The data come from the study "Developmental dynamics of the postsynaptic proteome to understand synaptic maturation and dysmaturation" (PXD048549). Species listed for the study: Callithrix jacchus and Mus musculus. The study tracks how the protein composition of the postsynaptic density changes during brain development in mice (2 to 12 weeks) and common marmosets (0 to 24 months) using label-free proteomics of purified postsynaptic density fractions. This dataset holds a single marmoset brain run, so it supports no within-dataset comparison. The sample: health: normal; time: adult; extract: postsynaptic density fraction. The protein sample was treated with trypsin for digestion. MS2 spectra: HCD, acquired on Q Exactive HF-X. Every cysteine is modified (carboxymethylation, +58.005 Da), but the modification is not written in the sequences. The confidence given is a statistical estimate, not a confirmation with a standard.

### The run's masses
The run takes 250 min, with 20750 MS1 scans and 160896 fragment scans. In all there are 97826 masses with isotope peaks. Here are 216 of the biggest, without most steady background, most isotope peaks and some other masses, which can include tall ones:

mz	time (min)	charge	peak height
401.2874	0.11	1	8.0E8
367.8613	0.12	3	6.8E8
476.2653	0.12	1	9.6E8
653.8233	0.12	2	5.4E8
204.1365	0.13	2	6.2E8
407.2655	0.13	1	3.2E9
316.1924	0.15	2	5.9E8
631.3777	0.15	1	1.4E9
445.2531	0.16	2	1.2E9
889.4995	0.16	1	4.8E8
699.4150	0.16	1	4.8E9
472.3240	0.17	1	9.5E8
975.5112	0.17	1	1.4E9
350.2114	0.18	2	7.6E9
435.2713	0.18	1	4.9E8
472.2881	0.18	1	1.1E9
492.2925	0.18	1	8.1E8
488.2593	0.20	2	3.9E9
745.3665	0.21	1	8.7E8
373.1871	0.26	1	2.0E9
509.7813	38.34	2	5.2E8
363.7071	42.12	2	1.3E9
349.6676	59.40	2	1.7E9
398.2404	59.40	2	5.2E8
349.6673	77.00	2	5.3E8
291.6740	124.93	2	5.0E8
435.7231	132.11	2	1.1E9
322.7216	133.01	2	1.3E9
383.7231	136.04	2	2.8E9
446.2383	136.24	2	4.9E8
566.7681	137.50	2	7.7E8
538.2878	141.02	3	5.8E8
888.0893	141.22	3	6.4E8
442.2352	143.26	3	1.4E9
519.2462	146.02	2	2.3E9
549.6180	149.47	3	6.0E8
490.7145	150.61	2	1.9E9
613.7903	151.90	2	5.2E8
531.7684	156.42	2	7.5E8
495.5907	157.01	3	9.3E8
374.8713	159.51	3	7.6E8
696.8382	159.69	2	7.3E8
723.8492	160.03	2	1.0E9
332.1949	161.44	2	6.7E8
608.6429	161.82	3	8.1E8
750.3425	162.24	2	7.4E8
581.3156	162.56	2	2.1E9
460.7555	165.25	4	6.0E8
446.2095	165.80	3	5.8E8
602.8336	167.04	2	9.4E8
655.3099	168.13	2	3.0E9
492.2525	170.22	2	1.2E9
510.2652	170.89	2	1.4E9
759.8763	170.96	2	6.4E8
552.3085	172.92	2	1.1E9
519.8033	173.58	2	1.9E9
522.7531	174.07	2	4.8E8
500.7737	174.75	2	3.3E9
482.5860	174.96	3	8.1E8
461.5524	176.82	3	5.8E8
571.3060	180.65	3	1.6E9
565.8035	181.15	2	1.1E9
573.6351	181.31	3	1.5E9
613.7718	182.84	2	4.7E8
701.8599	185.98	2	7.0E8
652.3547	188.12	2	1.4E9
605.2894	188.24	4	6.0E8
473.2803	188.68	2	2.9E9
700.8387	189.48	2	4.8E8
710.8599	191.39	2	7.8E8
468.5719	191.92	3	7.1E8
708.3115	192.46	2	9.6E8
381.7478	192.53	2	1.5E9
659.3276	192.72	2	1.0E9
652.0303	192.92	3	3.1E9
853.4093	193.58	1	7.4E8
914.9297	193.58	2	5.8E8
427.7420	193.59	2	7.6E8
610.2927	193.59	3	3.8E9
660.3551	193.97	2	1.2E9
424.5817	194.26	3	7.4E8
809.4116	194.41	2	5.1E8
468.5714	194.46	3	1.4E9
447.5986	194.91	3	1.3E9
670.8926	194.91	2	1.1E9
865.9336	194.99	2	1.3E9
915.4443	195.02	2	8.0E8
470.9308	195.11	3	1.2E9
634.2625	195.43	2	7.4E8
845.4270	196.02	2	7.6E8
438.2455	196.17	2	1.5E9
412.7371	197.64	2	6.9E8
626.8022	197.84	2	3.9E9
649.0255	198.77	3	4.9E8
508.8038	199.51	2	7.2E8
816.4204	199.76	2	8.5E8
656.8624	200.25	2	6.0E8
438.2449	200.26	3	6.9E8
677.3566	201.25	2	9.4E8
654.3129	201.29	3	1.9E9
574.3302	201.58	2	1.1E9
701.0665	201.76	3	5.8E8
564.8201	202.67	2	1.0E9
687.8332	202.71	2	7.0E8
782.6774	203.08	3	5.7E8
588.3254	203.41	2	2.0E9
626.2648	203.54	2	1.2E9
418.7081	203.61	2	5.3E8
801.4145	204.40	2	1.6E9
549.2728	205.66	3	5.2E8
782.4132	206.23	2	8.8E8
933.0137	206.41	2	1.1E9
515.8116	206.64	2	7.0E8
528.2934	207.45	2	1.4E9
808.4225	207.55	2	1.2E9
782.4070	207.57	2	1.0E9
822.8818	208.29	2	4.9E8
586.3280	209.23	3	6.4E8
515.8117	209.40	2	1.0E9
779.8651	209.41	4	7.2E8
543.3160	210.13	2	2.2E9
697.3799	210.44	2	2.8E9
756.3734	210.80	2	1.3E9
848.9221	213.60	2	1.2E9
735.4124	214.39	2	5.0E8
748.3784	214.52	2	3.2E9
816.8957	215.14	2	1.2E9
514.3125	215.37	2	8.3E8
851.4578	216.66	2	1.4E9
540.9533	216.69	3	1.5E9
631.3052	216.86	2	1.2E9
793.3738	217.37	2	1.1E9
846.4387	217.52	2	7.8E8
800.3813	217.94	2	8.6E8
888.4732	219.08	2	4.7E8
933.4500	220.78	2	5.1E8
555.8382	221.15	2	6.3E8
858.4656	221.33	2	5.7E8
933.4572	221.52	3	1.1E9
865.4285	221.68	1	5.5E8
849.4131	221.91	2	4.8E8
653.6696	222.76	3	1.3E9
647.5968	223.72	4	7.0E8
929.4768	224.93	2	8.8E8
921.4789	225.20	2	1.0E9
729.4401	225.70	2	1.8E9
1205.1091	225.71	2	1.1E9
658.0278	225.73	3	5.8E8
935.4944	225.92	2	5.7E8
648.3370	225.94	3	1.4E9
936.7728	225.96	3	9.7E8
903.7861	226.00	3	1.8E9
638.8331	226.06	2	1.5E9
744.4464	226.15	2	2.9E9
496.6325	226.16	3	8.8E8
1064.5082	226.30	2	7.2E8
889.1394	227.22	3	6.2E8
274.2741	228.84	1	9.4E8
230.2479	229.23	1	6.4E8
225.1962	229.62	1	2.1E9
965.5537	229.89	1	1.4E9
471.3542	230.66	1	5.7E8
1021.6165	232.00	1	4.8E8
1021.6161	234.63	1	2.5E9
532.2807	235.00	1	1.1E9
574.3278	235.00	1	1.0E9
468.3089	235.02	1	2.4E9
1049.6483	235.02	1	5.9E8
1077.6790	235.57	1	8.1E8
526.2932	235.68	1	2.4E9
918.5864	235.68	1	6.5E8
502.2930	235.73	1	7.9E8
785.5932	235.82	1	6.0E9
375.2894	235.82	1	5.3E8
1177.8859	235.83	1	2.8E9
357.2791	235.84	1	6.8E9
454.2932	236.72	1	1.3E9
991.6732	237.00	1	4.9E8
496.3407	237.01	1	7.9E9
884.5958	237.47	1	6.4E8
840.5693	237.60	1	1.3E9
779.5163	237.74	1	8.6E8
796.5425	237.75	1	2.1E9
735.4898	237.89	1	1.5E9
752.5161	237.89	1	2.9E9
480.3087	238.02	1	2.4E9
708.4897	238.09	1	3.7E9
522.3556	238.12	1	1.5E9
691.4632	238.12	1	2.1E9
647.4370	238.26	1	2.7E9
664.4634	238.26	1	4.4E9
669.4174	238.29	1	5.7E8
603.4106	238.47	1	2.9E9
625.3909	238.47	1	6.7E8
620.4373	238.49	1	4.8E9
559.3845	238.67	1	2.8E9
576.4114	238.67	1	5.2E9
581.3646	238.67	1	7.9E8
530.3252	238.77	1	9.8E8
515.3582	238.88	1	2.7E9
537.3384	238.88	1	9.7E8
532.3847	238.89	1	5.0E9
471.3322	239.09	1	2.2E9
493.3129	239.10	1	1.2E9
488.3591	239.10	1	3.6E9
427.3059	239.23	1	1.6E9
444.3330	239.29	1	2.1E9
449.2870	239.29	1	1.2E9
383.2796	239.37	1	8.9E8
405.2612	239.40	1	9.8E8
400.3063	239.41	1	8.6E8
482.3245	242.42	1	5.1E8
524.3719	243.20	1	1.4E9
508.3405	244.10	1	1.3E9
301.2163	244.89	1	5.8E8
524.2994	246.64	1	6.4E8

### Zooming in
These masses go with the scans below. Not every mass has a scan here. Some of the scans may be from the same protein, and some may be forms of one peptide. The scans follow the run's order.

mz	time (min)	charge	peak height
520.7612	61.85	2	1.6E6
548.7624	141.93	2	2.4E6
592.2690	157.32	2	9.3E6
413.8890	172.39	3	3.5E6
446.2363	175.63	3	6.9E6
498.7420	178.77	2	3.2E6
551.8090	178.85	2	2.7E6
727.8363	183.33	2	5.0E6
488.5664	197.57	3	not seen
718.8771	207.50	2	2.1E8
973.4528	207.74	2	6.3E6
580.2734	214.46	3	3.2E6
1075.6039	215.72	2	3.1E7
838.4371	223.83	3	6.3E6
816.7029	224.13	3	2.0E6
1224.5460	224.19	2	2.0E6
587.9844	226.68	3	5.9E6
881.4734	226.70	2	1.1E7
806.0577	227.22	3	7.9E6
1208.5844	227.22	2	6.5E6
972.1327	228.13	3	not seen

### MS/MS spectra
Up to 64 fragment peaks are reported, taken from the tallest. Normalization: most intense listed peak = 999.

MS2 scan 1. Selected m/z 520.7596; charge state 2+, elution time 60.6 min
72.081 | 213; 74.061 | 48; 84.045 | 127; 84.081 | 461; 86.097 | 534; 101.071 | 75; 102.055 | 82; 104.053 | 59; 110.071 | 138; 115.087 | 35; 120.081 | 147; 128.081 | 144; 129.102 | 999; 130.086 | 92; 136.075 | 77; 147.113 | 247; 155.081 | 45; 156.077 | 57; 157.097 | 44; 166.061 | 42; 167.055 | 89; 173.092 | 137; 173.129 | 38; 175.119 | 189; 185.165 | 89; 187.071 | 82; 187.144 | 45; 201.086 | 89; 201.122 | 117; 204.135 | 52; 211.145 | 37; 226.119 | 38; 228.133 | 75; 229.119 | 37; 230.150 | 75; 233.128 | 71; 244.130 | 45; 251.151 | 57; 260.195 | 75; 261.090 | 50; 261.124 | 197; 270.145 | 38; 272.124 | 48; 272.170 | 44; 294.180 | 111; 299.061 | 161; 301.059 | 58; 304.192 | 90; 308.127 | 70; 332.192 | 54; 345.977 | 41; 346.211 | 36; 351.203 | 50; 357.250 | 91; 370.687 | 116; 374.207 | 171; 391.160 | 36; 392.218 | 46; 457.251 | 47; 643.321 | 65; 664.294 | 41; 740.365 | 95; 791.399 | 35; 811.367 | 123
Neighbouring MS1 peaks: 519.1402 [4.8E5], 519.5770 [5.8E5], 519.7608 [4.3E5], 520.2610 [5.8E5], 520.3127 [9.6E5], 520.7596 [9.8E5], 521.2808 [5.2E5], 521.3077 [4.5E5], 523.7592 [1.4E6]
Peak identities: [(147.113, "y1+"), (308.127, "y2+"), (664.294, "y5+"), (811.367, "y6+"), (230.150, "b2+"), (129.102, "y1-H2O+"), (130.086, "y1-NH3+"), (74.061, "a1+"), (84.045, "imm. E-H2O"), (84.081, "imm. K-NH3"), (86.097, "imm. L/I"), (102.055, "imm. E"), (120.081, "imm. F")]
Call: TKFENLCK (fairly high, 95%)

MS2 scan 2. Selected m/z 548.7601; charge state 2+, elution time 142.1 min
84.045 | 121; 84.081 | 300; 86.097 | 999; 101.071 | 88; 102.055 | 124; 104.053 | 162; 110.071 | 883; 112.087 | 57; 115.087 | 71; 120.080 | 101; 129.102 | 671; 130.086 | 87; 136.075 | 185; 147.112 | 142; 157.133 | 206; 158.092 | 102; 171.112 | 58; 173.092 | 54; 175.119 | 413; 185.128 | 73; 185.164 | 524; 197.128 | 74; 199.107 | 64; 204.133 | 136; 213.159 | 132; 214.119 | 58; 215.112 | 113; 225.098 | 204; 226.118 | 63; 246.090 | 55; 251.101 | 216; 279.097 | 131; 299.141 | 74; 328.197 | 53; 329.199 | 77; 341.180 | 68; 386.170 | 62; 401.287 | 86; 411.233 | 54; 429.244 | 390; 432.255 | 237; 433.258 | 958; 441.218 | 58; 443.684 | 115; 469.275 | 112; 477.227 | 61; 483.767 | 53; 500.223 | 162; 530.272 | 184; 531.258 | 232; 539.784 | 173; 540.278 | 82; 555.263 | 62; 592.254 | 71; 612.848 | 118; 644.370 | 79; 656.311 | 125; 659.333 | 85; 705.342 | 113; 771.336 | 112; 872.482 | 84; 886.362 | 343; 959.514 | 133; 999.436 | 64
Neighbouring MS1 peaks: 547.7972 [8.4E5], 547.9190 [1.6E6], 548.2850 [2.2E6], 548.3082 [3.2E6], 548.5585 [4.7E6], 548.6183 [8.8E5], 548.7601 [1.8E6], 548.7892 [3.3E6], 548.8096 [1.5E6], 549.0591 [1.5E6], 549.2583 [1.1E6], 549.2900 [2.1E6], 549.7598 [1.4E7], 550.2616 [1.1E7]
Peak identities: [(147.112, "y1+"), (204.133, "y2+"), (477.227, "y5+"), (592.254, "y6+"), (705.342, "y7+"), (279.097, "b2+"), (129.102, "y1-H2O+"), (130.086, "y1-NH3+"), (251.101, "a2+"), (84.045, "imm. E-H2O"), (84.081, "imm. K-NH3"), (86.097, "imm. L/I"), (102.055, "imm. E"), (136.075, "imm. Y")]
Call: DYILDGESGK (high, 99%)
Apparently also in the isolation window: HSLDQDLLR [z=2] - y1+ 175.119, b2+ 225.098, y3+ 401.287, y5+ 644.370, y7+ 872.482, y8+ 959.514

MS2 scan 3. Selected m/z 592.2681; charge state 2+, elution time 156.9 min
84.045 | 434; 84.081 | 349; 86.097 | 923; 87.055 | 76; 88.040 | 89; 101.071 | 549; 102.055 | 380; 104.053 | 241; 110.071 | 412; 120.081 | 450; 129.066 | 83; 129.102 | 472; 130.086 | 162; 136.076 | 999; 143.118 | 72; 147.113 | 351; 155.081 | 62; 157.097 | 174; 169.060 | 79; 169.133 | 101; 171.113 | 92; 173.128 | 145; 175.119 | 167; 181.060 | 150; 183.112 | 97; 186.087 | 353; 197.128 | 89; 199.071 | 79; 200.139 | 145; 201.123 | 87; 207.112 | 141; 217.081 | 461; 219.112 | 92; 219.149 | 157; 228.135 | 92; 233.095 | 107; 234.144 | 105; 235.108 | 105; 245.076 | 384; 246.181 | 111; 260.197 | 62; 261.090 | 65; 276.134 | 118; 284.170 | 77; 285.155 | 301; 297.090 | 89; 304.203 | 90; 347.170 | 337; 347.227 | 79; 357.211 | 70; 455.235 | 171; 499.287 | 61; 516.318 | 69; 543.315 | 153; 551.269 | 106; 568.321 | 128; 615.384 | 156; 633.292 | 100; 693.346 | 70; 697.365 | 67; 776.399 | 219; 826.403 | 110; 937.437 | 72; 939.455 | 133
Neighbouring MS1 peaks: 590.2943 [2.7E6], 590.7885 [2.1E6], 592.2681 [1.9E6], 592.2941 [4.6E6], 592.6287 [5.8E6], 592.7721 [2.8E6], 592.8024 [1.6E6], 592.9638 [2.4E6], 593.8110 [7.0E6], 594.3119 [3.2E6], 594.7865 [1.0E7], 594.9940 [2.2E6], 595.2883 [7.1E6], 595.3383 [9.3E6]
Peak identities: [(147.113, "y1+"), (260.197, "y2+"), (516.318, "y4+"), (615.384, "y5+"), (776.399, "y6+"), (939.455, "y7+"), (245.076, "b2+"), (129.102, "y1-H2O+"), (130.086, "y1-NH3+"), (499.287, "y4-NH3+"), (88.040, "a1+"), (217.081, "a2+"), (84.045, "imm. E-H2O"), (84.081, "imm. K-NH3"), (86.097, "imm. L/I"), (101.071, "imm. Q"), (102.055, "imm. E"), (136.076, "imm. Y")]
Call: DEYCVQQLK (high, 99%)

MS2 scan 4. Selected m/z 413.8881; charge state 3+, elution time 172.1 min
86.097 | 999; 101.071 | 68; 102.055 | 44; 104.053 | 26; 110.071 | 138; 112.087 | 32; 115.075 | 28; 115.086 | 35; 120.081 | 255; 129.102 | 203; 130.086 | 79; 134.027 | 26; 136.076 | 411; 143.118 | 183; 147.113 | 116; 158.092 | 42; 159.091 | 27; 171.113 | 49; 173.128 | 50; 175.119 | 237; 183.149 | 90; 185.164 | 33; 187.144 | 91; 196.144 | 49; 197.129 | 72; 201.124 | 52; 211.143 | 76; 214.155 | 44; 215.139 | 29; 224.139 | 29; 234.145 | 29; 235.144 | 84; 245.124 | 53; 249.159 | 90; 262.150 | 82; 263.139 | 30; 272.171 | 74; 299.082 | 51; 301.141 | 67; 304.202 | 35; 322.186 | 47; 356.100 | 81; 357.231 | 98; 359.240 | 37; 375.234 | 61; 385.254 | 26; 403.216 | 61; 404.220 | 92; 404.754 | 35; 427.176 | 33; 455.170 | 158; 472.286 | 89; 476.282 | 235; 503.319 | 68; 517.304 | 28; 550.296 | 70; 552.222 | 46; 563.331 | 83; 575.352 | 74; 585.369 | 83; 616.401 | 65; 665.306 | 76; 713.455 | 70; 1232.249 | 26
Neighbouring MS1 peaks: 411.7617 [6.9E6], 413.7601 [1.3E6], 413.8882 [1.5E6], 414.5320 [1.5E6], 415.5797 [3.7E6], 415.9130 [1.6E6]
Peak identities: [(175.119, "y1+"), (262.150, "y2+"), (375.234, "y3+"), (476.282, "y4+"), (575.352, "y5+"), (299.082, "b2+"), (356.100, "b3+"), (455.170, "b4+"), (552.222, "b5+"), (665.306, "b6+"), (158.092, "y1-NH3+"), (245.124, "y2-NH3+"), (134.027, "a1+"), (427.176, "a4+"), (173.128, "internal-VT-CO"), (183.149, "internal-PL-CO"), (187.144, "internal-TI-CO"), (197.129, "internal-VP"), (201.124, "internal-VT"), (211.143, "internal-PL"), (215.139, "internal-TI"), (86.097, "imm. L/I"), (110.071, "imm. H"), (112.087, "imm. R-NH3")]
Call: CHGVPLVTISR (high, 99%)

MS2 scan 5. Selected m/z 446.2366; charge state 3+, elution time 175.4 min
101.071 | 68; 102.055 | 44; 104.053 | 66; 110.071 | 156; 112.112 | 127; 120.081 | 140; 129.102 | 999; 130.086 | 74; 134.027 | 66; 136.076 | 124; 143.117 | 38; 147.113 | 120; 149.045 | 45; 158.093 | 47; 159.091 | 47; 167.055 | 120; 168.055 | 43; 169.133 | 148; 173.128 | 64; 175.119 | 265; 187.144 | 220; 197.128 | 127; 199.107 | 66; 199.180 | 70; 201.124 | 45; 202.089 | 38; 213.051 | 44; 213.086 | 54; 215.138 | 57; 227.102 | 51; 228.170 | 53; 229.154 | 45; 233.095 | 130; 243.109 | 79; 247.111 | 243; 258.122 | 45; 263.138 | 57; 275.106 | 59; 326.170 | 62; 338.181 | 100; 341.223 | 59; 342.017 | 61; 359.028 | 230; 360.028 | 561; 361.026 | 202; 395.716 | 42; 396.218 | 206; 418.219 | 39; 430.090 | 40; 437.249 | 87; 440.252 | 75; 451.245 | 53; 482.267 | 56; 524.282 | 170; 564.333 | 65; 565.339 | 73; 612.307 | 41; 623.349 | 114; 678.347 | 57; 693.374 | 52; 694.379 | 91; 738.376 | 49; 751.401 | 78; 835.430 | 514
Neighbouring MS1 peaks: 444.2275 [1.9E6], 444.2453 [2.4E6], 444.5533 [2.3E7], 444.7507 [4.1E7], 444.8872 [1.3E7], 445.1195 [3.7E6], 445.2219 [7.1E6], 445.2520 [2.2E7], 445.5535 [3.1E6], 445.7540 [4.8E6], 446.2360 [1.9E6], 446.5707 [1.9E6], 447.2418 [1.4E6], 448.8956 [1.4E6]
Peak identities: [(175.119, "y1+"), (338.181, "y2+"), (437.249, "y3+"), (524.282, "y4+"), (623.349, "y5+"), (738.376, "y6+"), (835.430, "y7+"), (418.219, "y7++"), (482.267, "y8++"), (612.307, "y10++"), (275.106, "b2+"), (158.093, "y1-NH3+"), (247.111, "a2+"), (440.252, "internal-VKPD"), (136.076, "imm. Y")]
Call: LCVKPDVSVYR (high, 99%)

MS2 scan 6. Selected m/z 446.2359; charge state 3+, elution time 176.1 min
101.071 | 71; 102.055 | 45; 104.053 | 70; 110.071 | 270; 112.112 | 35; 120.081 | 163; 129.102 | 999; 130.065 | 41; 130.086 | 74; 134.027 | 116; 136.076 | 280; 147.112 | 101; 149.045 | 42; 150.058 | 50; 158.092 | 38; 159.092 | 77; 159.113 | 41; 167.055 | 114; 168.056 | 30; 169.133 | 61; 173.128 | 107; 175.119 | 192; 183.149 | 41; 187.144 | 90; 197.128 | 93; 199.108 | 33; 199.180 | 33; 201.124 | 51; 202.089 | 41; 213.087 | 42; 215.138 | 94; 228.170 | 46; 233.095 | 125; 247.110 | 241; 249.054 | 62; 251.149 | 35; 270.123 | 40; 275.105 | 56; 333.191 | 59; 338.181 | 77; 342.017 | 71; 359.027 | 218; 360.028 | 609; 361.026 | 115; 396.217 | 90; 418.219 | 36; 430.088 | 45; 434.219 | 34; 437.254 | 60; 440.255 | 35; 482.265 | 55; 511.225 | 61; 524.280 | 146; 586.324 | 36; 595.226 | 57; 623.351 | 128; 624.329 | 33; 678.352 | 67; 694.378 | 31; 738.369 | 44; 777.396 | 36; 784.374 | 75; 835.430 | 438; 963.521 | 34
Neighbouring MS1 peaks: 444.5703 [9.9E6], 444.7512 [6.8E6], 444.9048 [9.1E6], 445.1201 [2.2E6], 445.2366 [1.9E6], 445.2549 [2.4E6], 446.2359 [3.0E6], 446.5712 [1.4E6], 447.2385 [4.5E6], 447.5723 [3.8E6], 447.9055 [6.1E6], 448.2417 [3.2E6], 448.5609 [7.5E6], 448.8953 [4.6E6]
The same precursor as scan 5. Shared peaks include scan 5's y2+, y3+, y4+, y5+, y6+, y7+, y7++ and y8++.
Peak identities: [(175.119, "y1+"), (338.181, "y2+"), (437.254, "y3+"), (524.280, "y4+"), (623.351, "y5+"), (738.369, "y6+"), (835.430, "y7+"), (418.219, "y7++"), (963.521, "y8+"), (482.265, "y8++"), (275.105, "b2+"), (158.092, "y1-NH3+"), (247.110, "a2+"), (136.076, "imm. Y")]
Call: LCVKPDVSVYR (high, 99%)

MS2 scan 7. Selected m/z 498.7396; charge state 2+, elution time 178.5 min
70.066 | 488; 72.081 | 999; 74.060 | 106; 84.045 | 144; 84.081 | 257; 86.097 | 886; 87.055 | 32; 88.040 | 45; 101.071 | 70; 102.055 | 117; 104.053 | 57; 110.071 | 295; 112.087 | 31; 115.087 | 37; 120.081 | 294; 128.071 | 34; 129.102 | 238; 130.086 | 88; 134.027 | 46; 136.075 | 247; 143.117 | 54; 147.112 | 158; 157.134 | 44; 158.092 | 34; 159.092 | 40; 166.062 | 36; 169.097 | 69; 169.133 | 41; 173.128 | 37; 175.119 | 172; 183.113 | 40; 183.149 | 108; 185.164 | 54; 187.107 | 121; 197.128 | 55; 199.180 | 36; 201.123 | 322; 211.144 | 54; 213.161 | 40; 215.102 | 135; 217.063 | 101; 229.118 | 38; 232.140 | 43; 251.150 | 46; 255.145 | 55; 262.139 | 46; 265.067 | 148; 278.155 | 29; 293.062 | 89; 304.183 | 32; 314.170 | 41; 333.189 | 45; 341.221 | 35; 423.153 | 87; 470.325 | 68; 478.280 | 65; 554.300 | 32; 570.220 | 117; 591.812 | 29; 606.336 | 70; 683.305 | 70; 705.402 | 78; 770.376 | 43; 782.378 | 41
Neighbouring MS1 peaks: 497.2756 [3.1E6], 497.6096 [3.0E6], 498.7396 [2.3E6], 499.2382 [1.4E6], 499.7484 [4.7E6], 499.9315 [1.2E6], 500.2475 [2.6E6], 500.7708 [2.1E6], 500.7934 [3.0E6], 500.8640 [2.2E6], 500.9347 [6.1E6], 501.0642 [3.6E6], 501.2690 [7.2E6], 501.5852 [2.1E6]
Peak identities: [(147.112, "y1+"), (262.139, "y2+"), (423.153, "y3+"), (570.220, "y4+"), (683.305, "y5+"), (782.378, "y6+"), (215.102, "b2+"), (314.170, "b3+"), (129.102, "y1-H2O+"), (130.086, "y1-NH3+"), (187.107, "a2+"), (185.164, "internal-VI-CO"), (213.161, "internal-VI"), (72.081, "imm. V"), (84.081, "imm. K-NH3"), (86.097, "imm. L/I"), (88.040, "imm. D"), (120.081, "imm. F")]
Call: VDVIFCDK (high, 99%)

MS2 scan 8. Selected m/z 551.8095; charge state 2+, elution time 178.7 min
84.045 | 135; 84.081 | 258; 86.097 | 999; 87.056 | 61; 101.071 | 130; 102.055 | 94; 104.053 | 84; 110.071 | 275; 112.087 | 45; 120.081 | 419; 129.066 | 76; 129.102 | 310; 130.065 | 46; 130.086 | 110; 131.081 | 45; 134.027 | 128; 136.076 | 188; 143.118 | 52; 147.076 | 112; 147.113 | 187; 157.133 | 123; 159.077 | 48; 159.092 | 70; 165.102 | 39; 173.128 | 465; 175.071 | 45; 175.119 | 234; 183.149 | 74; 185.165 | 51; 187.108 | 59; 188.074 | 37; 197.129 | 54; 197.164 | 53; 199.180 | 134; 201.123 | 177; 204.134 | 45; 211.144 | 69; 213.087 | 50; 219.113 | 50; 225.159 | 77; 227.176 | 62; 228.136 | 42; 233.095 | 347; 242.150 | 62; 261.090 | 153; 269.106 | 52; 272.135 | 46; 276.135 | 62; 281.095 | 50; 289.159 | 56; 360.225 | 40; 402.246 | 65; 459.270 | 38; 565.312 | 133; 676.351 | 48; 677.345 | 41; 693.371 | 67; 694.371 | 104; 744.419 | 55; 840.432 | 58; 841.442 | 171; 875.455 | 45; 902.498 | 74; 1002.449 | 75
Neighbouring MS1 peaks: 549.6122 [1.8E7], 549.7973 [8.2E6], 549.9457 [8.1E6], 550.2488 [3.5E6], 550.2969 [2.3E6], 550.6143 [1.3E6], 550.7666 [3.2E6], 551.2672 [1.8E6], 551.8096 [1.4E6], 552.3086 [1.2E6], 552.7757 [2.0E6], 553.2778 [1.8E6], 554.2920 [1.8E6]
Peak identities: [(147.113, "y1+"), (360.225, "y4+"), (744.419, "y8+"), (902.498, "y10+"), (201.123, "b2+"), (129.102, "y1-H2O+"), (130.086, "y1-NH3+"), (173.128, "a2+"), (84.081, "imm. K-NH3"), (86.097, "imm. L/I")]
Call: SISAGDVIAAAK (low, 50%) or other (low, 50%)

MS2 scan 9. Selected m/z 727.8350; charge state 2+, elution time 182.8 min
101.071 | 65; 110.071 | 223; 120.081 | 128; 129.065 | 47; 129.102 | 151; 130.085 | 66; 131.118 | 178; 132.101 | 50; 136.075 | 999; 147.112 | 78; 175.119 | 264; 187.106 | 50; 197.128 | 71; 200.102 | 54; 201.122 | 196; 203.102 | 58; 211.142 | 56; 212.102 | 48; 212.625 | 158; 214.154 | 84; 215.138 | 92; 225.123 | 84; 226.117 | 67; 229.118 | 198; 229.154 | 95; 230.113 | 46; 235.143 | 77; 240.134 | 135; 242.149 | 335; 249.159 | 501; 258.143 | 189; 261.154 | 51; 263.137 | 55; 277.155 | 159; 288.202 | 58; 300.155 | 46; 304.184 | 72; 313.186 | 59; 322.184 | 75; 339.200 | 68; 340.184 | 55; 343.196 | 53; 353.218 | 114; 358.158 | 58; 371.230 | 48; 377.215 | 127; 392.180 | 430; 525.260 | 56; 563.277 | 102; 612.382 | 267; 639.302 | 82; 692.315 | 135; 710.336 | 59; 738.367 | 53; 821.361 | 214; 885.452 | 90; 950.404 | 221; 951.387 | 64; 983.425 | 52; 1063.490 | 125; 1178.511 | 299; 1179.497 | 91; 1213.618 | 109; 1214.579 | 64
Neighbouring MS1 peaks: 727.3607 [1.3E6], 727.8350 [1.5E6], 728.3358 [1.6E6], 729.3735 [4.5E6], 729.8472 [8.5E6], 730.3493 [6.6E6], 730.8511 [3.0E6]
Peak identities: [(175.119, "y1+"), (377.215, "y3+"), (563.277, "y5+"), (692.315, "y6+"), (821.361, "y7+"), (950.404, "y8+"), (1063.490, "y9+"), (1178.511, "y10+"), (277.155, "b2+"), (392.180, "b3+"), (1179.497, "b10+"), (249.159, "a2+"), (201.122, "internal-LD-CO"), (203.102, "internal-TT"), (229.118, "internal-LD"), (358.158, "internal-DLE"), (136.075, "imm. Y")]
Call: YLDLEEEADTTR (high, 99%)

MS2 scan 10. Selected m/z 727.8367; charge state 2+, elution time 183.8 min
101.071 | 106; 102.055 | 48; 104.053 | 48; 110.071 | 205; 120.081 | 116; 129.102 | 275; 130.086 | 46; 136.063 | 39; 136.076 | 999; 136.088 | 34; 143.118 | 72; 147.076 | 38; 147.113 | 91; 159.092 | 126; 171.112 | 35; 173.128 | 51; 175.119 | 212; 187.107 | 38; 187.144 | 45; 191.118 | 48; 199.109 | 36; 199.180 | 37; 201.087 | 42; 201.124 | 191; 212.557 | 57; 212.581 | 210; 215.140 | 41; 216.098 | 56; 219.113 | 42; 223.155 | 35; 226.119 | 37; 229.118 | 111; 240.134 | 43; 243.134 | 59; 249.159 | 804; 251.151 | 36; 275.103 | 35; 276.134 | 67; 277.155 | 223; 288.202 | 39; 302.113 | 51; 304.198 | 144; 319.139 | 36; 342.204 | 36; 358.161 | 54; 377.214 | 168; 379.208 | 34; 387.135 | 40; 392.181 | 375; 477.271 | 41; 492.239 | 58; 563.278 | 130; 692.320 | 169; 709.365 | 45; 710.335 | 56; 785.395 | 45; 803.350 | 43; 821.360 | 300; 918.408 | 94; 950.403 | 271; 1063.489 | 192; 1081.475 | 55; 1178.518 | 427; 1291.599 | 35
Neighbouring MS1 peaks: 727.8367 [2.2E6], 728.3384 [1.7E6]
Same precursor as scan 9. The peaks in common include that scan's y1+, y3+, y5+, y6+, y7+, y8+, y9+ and y10+.
Peak identities: [(175.119, "y1+"), (377.214, "y3+"), (492.239, "y4+"), (563.278, "y5+"), (692.320, "y6+"), (821.360, "y7+"), (950.403, "y8+"), (1063.489, "y9+"), (1178.518, "y10+"), (1291.599, "y11+"), (277.155, "b2+"), (392.181, "b3+"), (803.350, "y7-H2O+"), (249.159, "a2+"), (201.087, "internal-EA"), (201.124, "internal-LD-CO"), (215.140, "internal-LE-CO"), (229.118, "internal-LD"), (243.134, "internal-LE"), (342.204, "internal-LDL"), (358.161, "internal-DLE"), (102.055, "imm. E"), (136.076, "imm. Y")]
Call: YLDLEEEADTTR (high, 99%)

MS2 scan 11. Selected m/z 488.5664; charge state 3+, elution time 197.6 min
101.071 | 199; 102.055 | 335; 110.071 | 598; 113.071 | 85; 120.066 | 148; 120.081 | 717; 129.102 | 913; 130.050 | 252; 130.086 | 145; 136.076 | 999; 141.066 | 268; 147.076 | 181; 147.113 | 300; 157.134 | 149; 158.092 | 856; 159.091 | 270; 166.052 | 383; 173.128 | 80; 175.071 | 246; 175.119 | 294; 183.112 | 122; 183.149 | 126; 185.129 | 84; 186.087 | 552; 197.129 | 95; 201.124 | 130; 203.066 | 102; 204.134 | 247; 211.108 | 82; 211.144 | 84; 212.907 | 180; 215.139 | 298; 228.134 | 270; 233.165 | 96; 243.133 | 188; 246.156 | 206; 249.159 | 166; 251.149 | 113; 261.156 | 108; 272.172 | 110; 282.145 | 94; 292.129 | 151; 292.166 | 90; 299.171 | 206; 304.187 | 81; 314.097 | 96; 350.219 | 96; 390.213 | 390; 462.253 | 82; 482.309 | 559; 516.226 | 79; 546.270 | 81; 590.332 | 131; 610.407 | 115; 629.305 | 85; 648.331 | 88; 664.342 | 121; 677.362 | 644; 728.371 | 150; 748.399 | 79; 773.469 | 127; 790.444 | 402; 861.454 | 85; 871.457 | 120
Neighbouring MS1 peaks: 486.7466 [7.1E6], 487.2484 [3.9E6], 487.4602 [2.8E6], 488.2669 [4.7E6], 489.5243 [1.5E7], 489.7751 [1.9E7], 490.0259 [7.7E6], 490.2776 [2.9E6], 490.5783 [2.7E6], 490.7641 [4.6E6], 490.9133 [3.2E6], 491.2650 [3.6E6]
Peak identities: [(147.113, "y1+"), (516.226, "y4+"), (629.305, "y5+"), (728.371, "y6+"), (203.066, "b2+"), (129.102, "y1-H2O+"), (130.086, "y1-NH3+"), (314.097, "b3-H2O+"), (175.071, "a2+"), (101.071, "imm. Q"), (102.055, "imm. E"), (110.071, "imm. H"), (136.076, "imm. Y")]
Call: DSELYQVLHACK (fairly high, 90%)
Apparently also in the isolation window: NALSSLWGK [z=2] - b2+ 186.087, y2+ 204.134, b3+ 299.171, y3+ 390.213, y5+ 590.332, y6+ 677.362, y7+ 790.444

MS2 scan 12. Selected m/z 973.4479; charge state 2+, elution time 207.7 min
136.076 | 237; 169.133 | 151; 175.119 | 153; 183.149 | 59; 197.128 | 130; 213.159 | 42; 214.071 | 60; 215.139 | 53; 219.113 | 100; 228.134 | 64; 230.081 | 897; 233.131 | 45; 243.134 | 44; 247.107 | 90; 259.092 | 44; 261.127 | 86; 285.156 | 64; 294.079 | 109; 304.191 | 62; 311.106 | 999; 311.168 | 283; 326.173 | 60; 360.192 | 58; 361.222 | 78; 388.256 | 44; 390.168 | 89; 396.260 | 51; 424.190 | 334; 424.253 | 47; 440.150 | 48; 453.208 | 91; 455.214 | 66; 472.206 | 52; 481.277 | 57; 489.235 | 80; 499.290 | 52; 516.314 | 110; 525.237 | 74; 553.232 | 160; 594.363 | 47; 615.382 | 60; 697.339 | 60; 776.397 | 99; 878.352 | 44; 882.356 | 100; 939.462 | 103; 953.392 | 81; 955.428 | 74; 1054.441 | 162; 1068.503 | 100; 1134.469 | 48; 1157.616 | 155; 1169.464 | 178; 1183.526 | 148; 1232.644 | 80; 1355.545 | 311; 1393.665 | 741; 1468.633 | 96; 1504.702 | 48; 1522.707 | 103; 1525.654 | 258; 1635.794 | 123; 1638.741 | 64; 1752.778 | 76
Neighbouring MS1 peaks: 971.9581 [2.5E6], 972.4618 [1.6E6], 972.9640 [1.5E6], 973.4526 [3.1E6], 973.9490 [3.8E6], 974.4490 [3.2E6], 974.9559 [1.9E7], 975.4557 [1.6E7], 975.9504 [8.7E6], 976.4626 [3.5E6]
Relative to scan 3, this peptide measures about 762.36 Da heavier. The peaks in common include that scan's y4+, y5+, y6+ and y7+.
Peak identities: [(388.256, "y3+"), (516.314, "y4+"), (615.382, "y5+"), (776.397, "y6+"), (939.462, "y7+"), (1068.503, "y8+"), (1183.526, "y9+"), (1393.665, "y11+"), (697.339, "y11++"), (1522.707, "y12+"), (1635.794, "y13+"), (311.106, "b2+"), (424.190, "b3+"), (553.232, "b4+"), (499.290, "y4-NH3+"), (1504.702, "y12-H2O+"), (247.107, "b2-CH4SO+"), (360.192, "b3-CH4SO+"), (489.235, "b4-CH4SO+"), (525.237, "a4+"), (215.139, "internal-IE-CO"), (228.134, "internal-VQ"), (233.131, "internal-M[+15.9949]I-CO"), (243.134, "internal-IE"), (261.127, "internal-M[+15.9949]I"), (326.173, "internal-PID"), (390.168, "internal-M[+15.9949]IE"), (455.214, "internal-EPID"), (136.076, "imm. Y")]
Call: YM[+15.9949]IEPIDEYCVQQLK (high, 99%)

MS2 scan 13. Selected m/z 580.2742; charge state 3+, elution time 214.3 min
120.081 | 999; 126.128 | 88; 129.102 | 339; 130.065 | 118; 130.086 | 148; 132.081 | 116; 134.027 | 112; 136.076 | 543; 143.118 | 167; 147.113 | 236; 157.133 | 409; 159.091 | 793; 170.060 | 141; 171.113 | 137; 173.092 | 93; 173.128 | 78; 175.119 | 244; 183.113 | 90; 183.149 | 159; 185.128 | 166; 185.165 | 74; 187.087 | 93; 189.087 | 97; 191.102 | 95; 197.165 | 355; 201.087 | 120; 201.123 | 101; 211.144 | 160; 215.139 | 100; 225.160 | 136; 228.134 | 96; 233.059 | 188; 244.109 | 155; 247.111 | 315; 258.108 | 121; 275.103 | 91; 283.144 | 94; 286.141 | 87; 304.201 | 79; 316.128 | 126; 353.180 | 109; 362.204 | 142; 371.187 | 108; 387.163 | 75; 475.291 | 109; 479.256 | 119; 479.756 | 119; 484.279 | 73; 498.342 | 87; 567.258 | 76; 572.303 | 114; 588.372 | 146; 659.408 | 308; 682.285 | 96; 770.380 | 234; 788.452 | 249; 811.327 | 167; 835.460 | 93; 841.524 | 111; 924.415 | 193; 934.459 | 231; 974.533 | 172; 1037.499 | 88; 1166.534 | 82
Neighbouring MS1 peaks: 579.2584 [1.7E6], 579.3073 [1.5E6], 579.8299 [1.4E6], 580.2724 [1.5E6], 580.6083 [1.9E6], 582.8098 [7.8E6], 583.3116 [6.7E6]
Peak identities: [(147.113, "y1+"), (567.258, "y4+"), (682.285, "y5+"), (811.327, "y6+"), (924.415, "y7+"), (1037.499, "y8+"), (1166.534, "y9+"), (275.103, "b2+"), (129.102, "y1-H2O+"), (130.086, "y1-NH3+"), (247.111, "a2+")]
Call: ICAVQEIIEDCMKK (fairly high, 90%)

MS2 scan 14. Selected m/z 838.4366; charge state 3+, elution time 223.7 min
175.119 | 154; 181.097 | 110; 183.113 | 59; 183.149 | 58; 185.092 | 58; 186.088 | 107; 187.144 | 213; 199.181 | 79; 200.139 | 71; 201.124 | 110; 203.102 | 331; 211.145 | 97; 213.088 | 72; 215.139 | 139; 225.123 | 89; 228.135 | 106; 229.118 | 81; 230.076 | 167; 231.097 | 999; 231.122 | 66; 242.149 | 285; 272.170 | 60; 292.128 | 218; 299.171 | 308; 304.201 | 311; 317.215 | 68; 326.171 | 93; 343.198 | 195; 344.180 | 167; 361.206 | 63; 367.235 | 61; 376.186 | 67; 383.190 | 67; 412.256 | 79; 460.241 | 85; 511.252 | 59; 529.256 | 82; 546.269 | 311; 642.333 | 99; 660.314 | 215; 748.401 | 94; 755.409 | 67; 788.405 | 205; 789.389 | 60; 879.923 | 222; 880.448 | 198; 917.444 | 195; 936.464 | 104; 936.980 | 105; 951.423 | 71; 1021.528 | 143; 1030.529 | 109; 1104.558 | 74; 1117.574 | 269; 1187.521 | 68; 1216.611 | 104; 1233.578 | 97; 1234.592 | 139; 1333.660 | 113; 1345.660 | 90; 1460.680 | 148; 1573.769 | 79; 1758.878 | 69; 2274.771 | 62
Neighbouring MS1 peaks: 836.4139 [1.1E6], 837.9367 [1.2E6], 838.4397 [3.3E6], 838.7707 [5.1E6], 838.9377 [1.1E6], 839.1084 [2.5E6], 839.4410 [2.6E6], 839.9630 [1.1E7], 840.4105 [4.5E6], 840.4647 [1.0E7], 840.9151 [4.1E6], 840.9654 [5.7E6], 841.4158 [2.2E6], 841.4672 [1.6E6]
Peak identities: [(175.119, "y1+"), (546.269, "y4+"), (660.314, "y5+"), (788.405, "y6+"), (917.444, "y7+"), (1030.529, "y8+"), (1117.574, "y9+"), (1216.611, "y10+"), (1345.660, "y11+"), (1460.680, "y12+"), (1573.769, "y13+"), (1758.878, "y15+"), (879.923, "y15++"), (936.464, "y16++"), (1021.528, "y18++"), (231.097, "b2+"), (344.180, "b3+"), (529.256, "b5+"), (642.333, "b6+"), (213.088, "b2-H2O+"), (326.171, "b3-H2O+"), (511.252, "b5-H2O+"), (1104.558, "b20-H2O++"), (203.102, "a2+"), (183.113, "internal-SL-H2O"), (186.088, "internal-QG"), (201.124, "internal-SL"), (229.118, "internal-LD"), (242.149, "internal-LQ"), (299.171, "internal-LQG"), (412.256, "internal-LQGL")]
Call: TELQGLIGQLDEVSLEKNPCIR (high, 99%)

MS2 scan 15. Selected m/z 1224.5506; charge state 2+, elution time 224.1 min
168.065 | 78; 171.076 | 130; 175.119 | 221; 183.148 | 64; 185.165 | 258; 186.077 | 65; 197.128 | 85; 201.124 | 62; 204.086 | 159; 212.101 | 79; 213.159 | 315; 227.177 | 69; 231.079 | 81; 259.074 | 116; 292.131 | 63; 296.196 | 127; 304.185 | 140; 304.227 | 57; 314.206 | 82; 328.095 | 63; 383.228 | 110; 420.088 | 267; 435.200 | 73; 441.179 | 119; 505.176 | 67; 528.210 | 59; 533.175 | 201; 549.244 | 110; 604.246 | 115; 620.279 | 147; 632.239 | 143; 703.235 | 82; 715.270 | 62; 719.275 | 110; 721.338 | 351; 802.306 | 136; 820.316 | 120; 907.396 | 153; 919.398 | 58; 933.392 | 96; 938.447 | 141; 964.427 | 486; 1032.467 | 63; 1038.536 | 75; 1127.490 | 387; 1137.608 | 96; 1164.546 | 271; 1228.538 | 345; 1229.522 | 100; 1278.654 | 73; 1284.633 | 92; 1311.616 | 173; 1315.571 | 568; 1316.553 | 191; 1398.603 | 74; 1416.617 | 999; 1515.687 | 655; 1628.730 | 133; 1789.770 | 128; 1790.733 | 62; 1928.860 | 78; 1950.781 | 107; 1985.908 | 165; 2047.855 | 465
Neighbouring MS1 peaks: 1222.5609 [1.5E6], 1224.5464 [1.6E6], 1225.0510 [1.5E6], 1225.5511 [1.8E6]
Peak identities: [(175.119, "y1+"), (435.200, "y3+"), (549.244, "y4+"), (620.279, "y5+"), (721.338, "y6+"), (907.396, "y7+"), (964.427, "y8+"), (1127.490, "y9+"), (1228.538, "y10+"), (1315.571, "y11+"), (1416.617, "y12+"), (1515.687, "y13+"), (1789.770, "y15+"), (1950.781, "y16+"), (2047.855, "y17+"), (213.159, "b2+"), (314.206, "b3+"), (820.316, "b7+"), (933.392, "b8+"), (1032.467, "b9+"), (1398.603, "y12-H2O+"), (296.196, "b3-H2O+"), (383.228, "b4-H2O+"), (802.306, "b7-H2O+"), (185.165, "a2+"), (201.124, "internal-VT"), (231.079, "internal-PC-CO"), (259.074, "internal-PC"), (420.088, "internal-PCC"), (533.175, "internal-PCCI"), (632.239, "internal-PCCIV")]
Call: LVTSPCCIVTSTYGWTANMER (high, 99%)

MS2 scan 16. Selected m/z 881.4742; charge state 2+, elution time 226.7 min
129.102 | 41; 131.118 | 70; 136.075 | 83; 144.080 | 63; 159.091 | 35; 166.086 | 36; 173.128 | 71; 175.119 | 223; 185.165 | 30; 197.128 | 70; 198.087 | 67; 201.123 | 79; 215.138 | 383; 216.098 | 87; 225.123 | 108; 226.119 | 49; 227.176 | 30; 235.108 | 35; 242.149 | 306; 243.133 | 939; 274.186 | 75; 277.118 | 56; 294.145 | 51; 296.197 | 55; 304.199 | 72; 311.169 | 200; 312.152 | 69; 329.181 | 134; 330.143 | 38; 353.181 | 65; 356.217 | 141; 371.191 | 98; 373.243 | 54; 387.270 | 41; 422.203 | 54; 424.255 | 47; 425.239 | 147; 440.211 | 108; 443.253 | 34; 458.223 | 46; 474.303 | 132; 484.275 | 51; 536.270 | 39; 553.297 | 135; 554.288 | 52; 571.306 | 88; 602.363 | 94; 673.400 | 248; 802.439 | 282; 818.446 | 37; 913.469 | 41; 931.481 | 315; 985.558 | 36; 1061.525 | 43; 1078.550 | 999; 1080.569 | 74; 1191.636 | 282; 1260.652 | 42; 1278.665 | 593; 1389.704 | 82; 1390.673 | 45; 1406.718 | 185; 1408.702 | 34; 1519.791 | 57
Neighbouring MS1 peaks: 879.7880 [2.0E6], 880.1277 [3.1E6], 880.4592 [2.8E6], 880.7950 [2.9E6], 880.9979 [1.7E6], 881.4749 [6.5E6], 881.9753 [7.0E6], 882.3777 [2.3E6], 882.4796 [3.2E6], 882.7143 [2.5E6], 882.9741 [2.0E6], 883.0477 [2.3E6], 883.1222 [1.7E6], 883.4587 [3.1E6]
Peak identities: [(175.119, "y1+"), (274.186, "y2+"), (387.270, "y3+"), (474.303, "y4+"), (602.363, "y5+"), (673.400, "y6+"), (802.439, "y7+"), (931.481, "y8+"), (1078.550, "y9+"), (1191.636, "y10+"), (1278.665, "y11+"), (1406.718, "y12+"), (243.133, "b2+"), (356.217, "b3+"), (484.275, "b4+"), (571.306, "b5+"), (913.469, "y8-H2O+"), (1061.525, "y9-NH3+"), (1260.652, "y11-H2O+"), (1389.704, "y12-NH3+"), (225.123, "b2-H2O+"), (553.297, "b5-H2O+"), (215.138, "a2+"), (173.128, "internal-SI-CO"), (198.087, "internal-QS-H2O"), (201.123, "internal-SI"), (216.098, "internal-QS"), (242.149, "internal-IQ"), (277.118, "internal-FE"), (311.169, "internal-IQS-H2O"), (329.181, "internal-IQS"), (353.181, "internal-EIQ-H2O"), (371.191, "internal-EIQ"), (458.223, "internal-EIQS")]
Call: IEIQSIFEEAQSLVR (high, 99%)

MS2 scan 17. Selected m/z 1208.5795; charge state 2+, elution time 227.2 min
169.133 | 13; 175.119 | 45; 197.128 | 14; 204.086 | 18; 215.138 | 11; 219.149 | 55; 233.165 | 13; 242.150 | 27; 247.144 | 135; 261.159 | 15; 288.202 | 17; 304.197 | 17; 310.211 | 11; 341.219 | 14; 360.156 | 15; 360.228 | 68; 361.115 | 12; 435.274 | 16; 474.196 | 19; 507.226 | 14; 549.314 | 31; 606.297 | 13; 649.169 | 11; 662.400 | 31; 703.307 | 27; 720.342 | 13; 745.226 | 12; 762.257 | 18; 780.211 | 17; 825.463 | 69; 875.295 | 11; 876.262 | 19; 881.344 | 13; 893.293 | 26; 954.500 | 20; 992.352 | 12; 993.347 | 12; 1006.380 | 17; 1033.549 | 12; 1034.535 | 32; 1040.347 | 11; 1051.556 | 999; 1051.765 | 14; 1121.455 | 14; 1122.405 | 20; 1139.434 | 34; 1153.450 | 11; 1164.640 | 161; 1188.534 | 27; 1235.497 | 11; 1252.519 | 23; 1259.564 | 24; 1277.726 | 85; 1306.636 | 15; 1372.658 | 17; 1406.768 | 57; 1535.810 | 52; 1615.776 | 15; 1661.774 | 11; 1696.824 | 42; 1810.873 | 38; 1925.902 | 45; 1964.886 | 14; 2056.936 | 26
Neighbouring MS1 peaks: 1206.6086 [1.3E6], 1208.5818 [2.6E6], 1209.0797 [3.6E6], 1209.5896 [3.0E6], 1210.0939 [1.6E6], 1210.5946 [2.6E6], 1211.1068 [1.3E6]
Peak identities: [(175.119, "y1+"), (288.202, "y2+"), (435.274, "y3+"), (549.314, "y4+"), (662.400, "y5+"), (825.463, "y6+"), (954.500, "y7+"), (1051.556, "y8+"), (1164.640, "y9+"), (1277.726, "y10+"), (1406.768, "y11+"), (1535.810, "y12+"), (1696.824, "y13+"), (1810.873, "y14+"), (1925.902, "y15+"), (2056.936, "y16+"), (247.144, "b2+"), (360.228, "b3+"), (606.297, "b5+"), (720.342, "b6+"), (881.344, "b7+"), (1139.434, "b9+"), (1252.519, "b10+"), (1033.549, "y8-H2O+"), (1034.535, "y8-NH3+"), (703.307, "b6-NH3+"), (1122.405, "b9-NH3+"), (1235.497, "b10-NH3+"), (219.149, "a2+"), (233.165, "internal-FI-CO"), (261.159, "internal-FI"), (360.156, "internal-IMD"), (361.115, "internal-MDN"), (507.226, "internal-FIMD")]
Call: VFIMDNCEELIPEYLNFIR (high, 99%)

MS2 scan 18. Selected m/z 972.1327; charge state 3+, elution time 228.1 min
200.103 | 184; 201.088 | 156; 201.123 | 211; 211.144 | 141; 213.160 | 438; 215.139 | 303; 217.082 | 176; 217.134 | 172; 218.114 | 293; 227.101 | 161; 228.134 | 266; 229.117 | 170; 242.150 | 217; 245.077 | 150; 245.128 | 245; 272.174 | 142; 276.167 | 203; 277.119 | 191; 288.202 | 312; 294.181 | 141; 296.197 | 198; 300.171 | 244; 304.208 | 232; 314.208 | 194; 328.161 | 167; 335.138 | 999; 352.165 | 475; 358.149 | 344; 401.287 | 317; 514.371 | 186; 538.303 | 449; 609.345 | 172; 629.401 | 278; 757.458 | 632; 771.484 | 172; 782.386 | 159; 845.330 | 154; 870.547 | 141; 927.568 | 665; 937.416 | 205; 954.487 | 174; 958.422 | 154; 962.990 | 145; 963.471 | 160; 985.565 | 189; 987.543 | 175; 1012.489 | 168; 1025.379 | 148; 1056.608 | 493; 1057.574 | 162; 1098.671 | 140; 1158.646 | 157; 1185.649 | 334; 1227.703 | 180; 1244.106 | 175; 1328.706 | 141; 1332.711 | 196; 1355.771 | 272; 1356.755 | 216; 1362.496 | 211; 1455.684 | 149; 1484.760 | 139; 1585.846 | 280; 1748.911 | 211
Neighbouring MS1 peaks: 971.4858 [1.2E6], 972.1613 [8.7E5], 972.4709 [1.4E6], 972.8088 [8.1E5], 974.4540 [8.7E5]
Peak identities: [(288.202, "y2+"), (401.287, "y3+"), (514.371, "y4+"), (629.401, "y5+"), (757.458, "y6+"), (870.547, "y7+"), (927.568, "y8+"), (1056.608, "y9+"), (1185.649, "y10+"), (1332.711, "y11+"), (213.160, "b2+"), (963.471, "b9+")]
Call: IVPFYN[+0.9840]GGNCITDEFEEGIQDIILR (medium, 70%) or IVPFYNGGN[+0.9840]CITDEFEEGIQDIILR (very low, 15%)

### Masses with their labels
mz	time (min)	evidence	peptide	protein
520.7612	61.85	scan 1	TKFENLCK	HSP90AA1
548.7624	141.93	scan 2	DYILDGESGK	SRP68
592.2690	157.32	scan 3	DEYCVQQLK	HSP90AA1 (or a close relative)
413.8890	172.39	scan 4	CHGVPLVTISR	DPYSL5 (or a close relative)
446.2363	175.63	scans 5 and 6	LCVKPDVSVYR	NECAP1
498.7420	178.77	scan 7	VDVIFCDK	Usp7
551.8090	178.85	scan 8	SISAGDVIAAAK (uncertain)	DPYSL5, if the peptide is right
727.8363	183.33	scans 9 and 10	YLDLEEEADTTR	BAG5
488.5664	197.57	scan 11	DSELYQVLHACK	DPYSL5
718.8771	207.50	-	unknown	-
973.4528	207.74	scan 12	YM[+15.9949]IEPIDEYCVQQLK	HSP90AA1
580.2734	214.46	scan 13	ICAVQEIIEDCMKK	BAG5
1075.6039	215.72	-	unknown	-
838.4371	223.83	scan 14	TELQGLIGQLDEVSLEKNPCIR	BAG5
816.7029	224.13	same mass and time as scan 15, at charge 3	LVTSPCCIVTSTYGWTANMER	HSP90AA1
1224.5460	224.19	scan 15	LVTSPCCIVTSTYGWTANMER	HSP90AA1
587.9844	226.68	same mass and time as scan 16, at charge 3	IEIQSIFEEAQSLVR	BAG5
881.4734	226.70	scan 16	IEIQSIFEEAQSLVR	BAG5
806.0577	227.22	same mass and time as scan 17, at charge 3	VFIMDNCEELIPEYLNFIR	HSP90AA1
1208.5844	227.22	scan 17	VFIMDNCEELIPEYLNFIR	HSP90AA1
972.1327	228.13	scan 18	IVPFYN[+0.9840]GGNCITDEFEEGIQDIILR (site uncertain)	BAG5

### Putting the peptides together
- Scans 1, 3, 12, 15 and 17: 5 peptides of Heat shock protein 90 alpha family class A member 1 (HSP90AA1, F7H4G2). These scans cover residues 410-428, 562-576, 608-615 and 634-654 of its 774 residues. 1 of the peptides could also come from a close relative.
- Scans 4 and 11: 2 peptides of Dihydropyrimidinase-related protein 5 (DPYSL5, F7I2B9). These scans cover residues 171-182 and 432-442 of its 564 residues. 1 of the peptides could also come from a close relative. Scan 8 may belong here too.
- Scans 9, 10, 13, 14, 16 and 18: 5 peptides of BAG family molecular chaperone regulator 5 (BAG5, F7IA96). These scans cover residues 131-145, 148-172, 195-208, 294-305 and 347-368 of its 486 residues.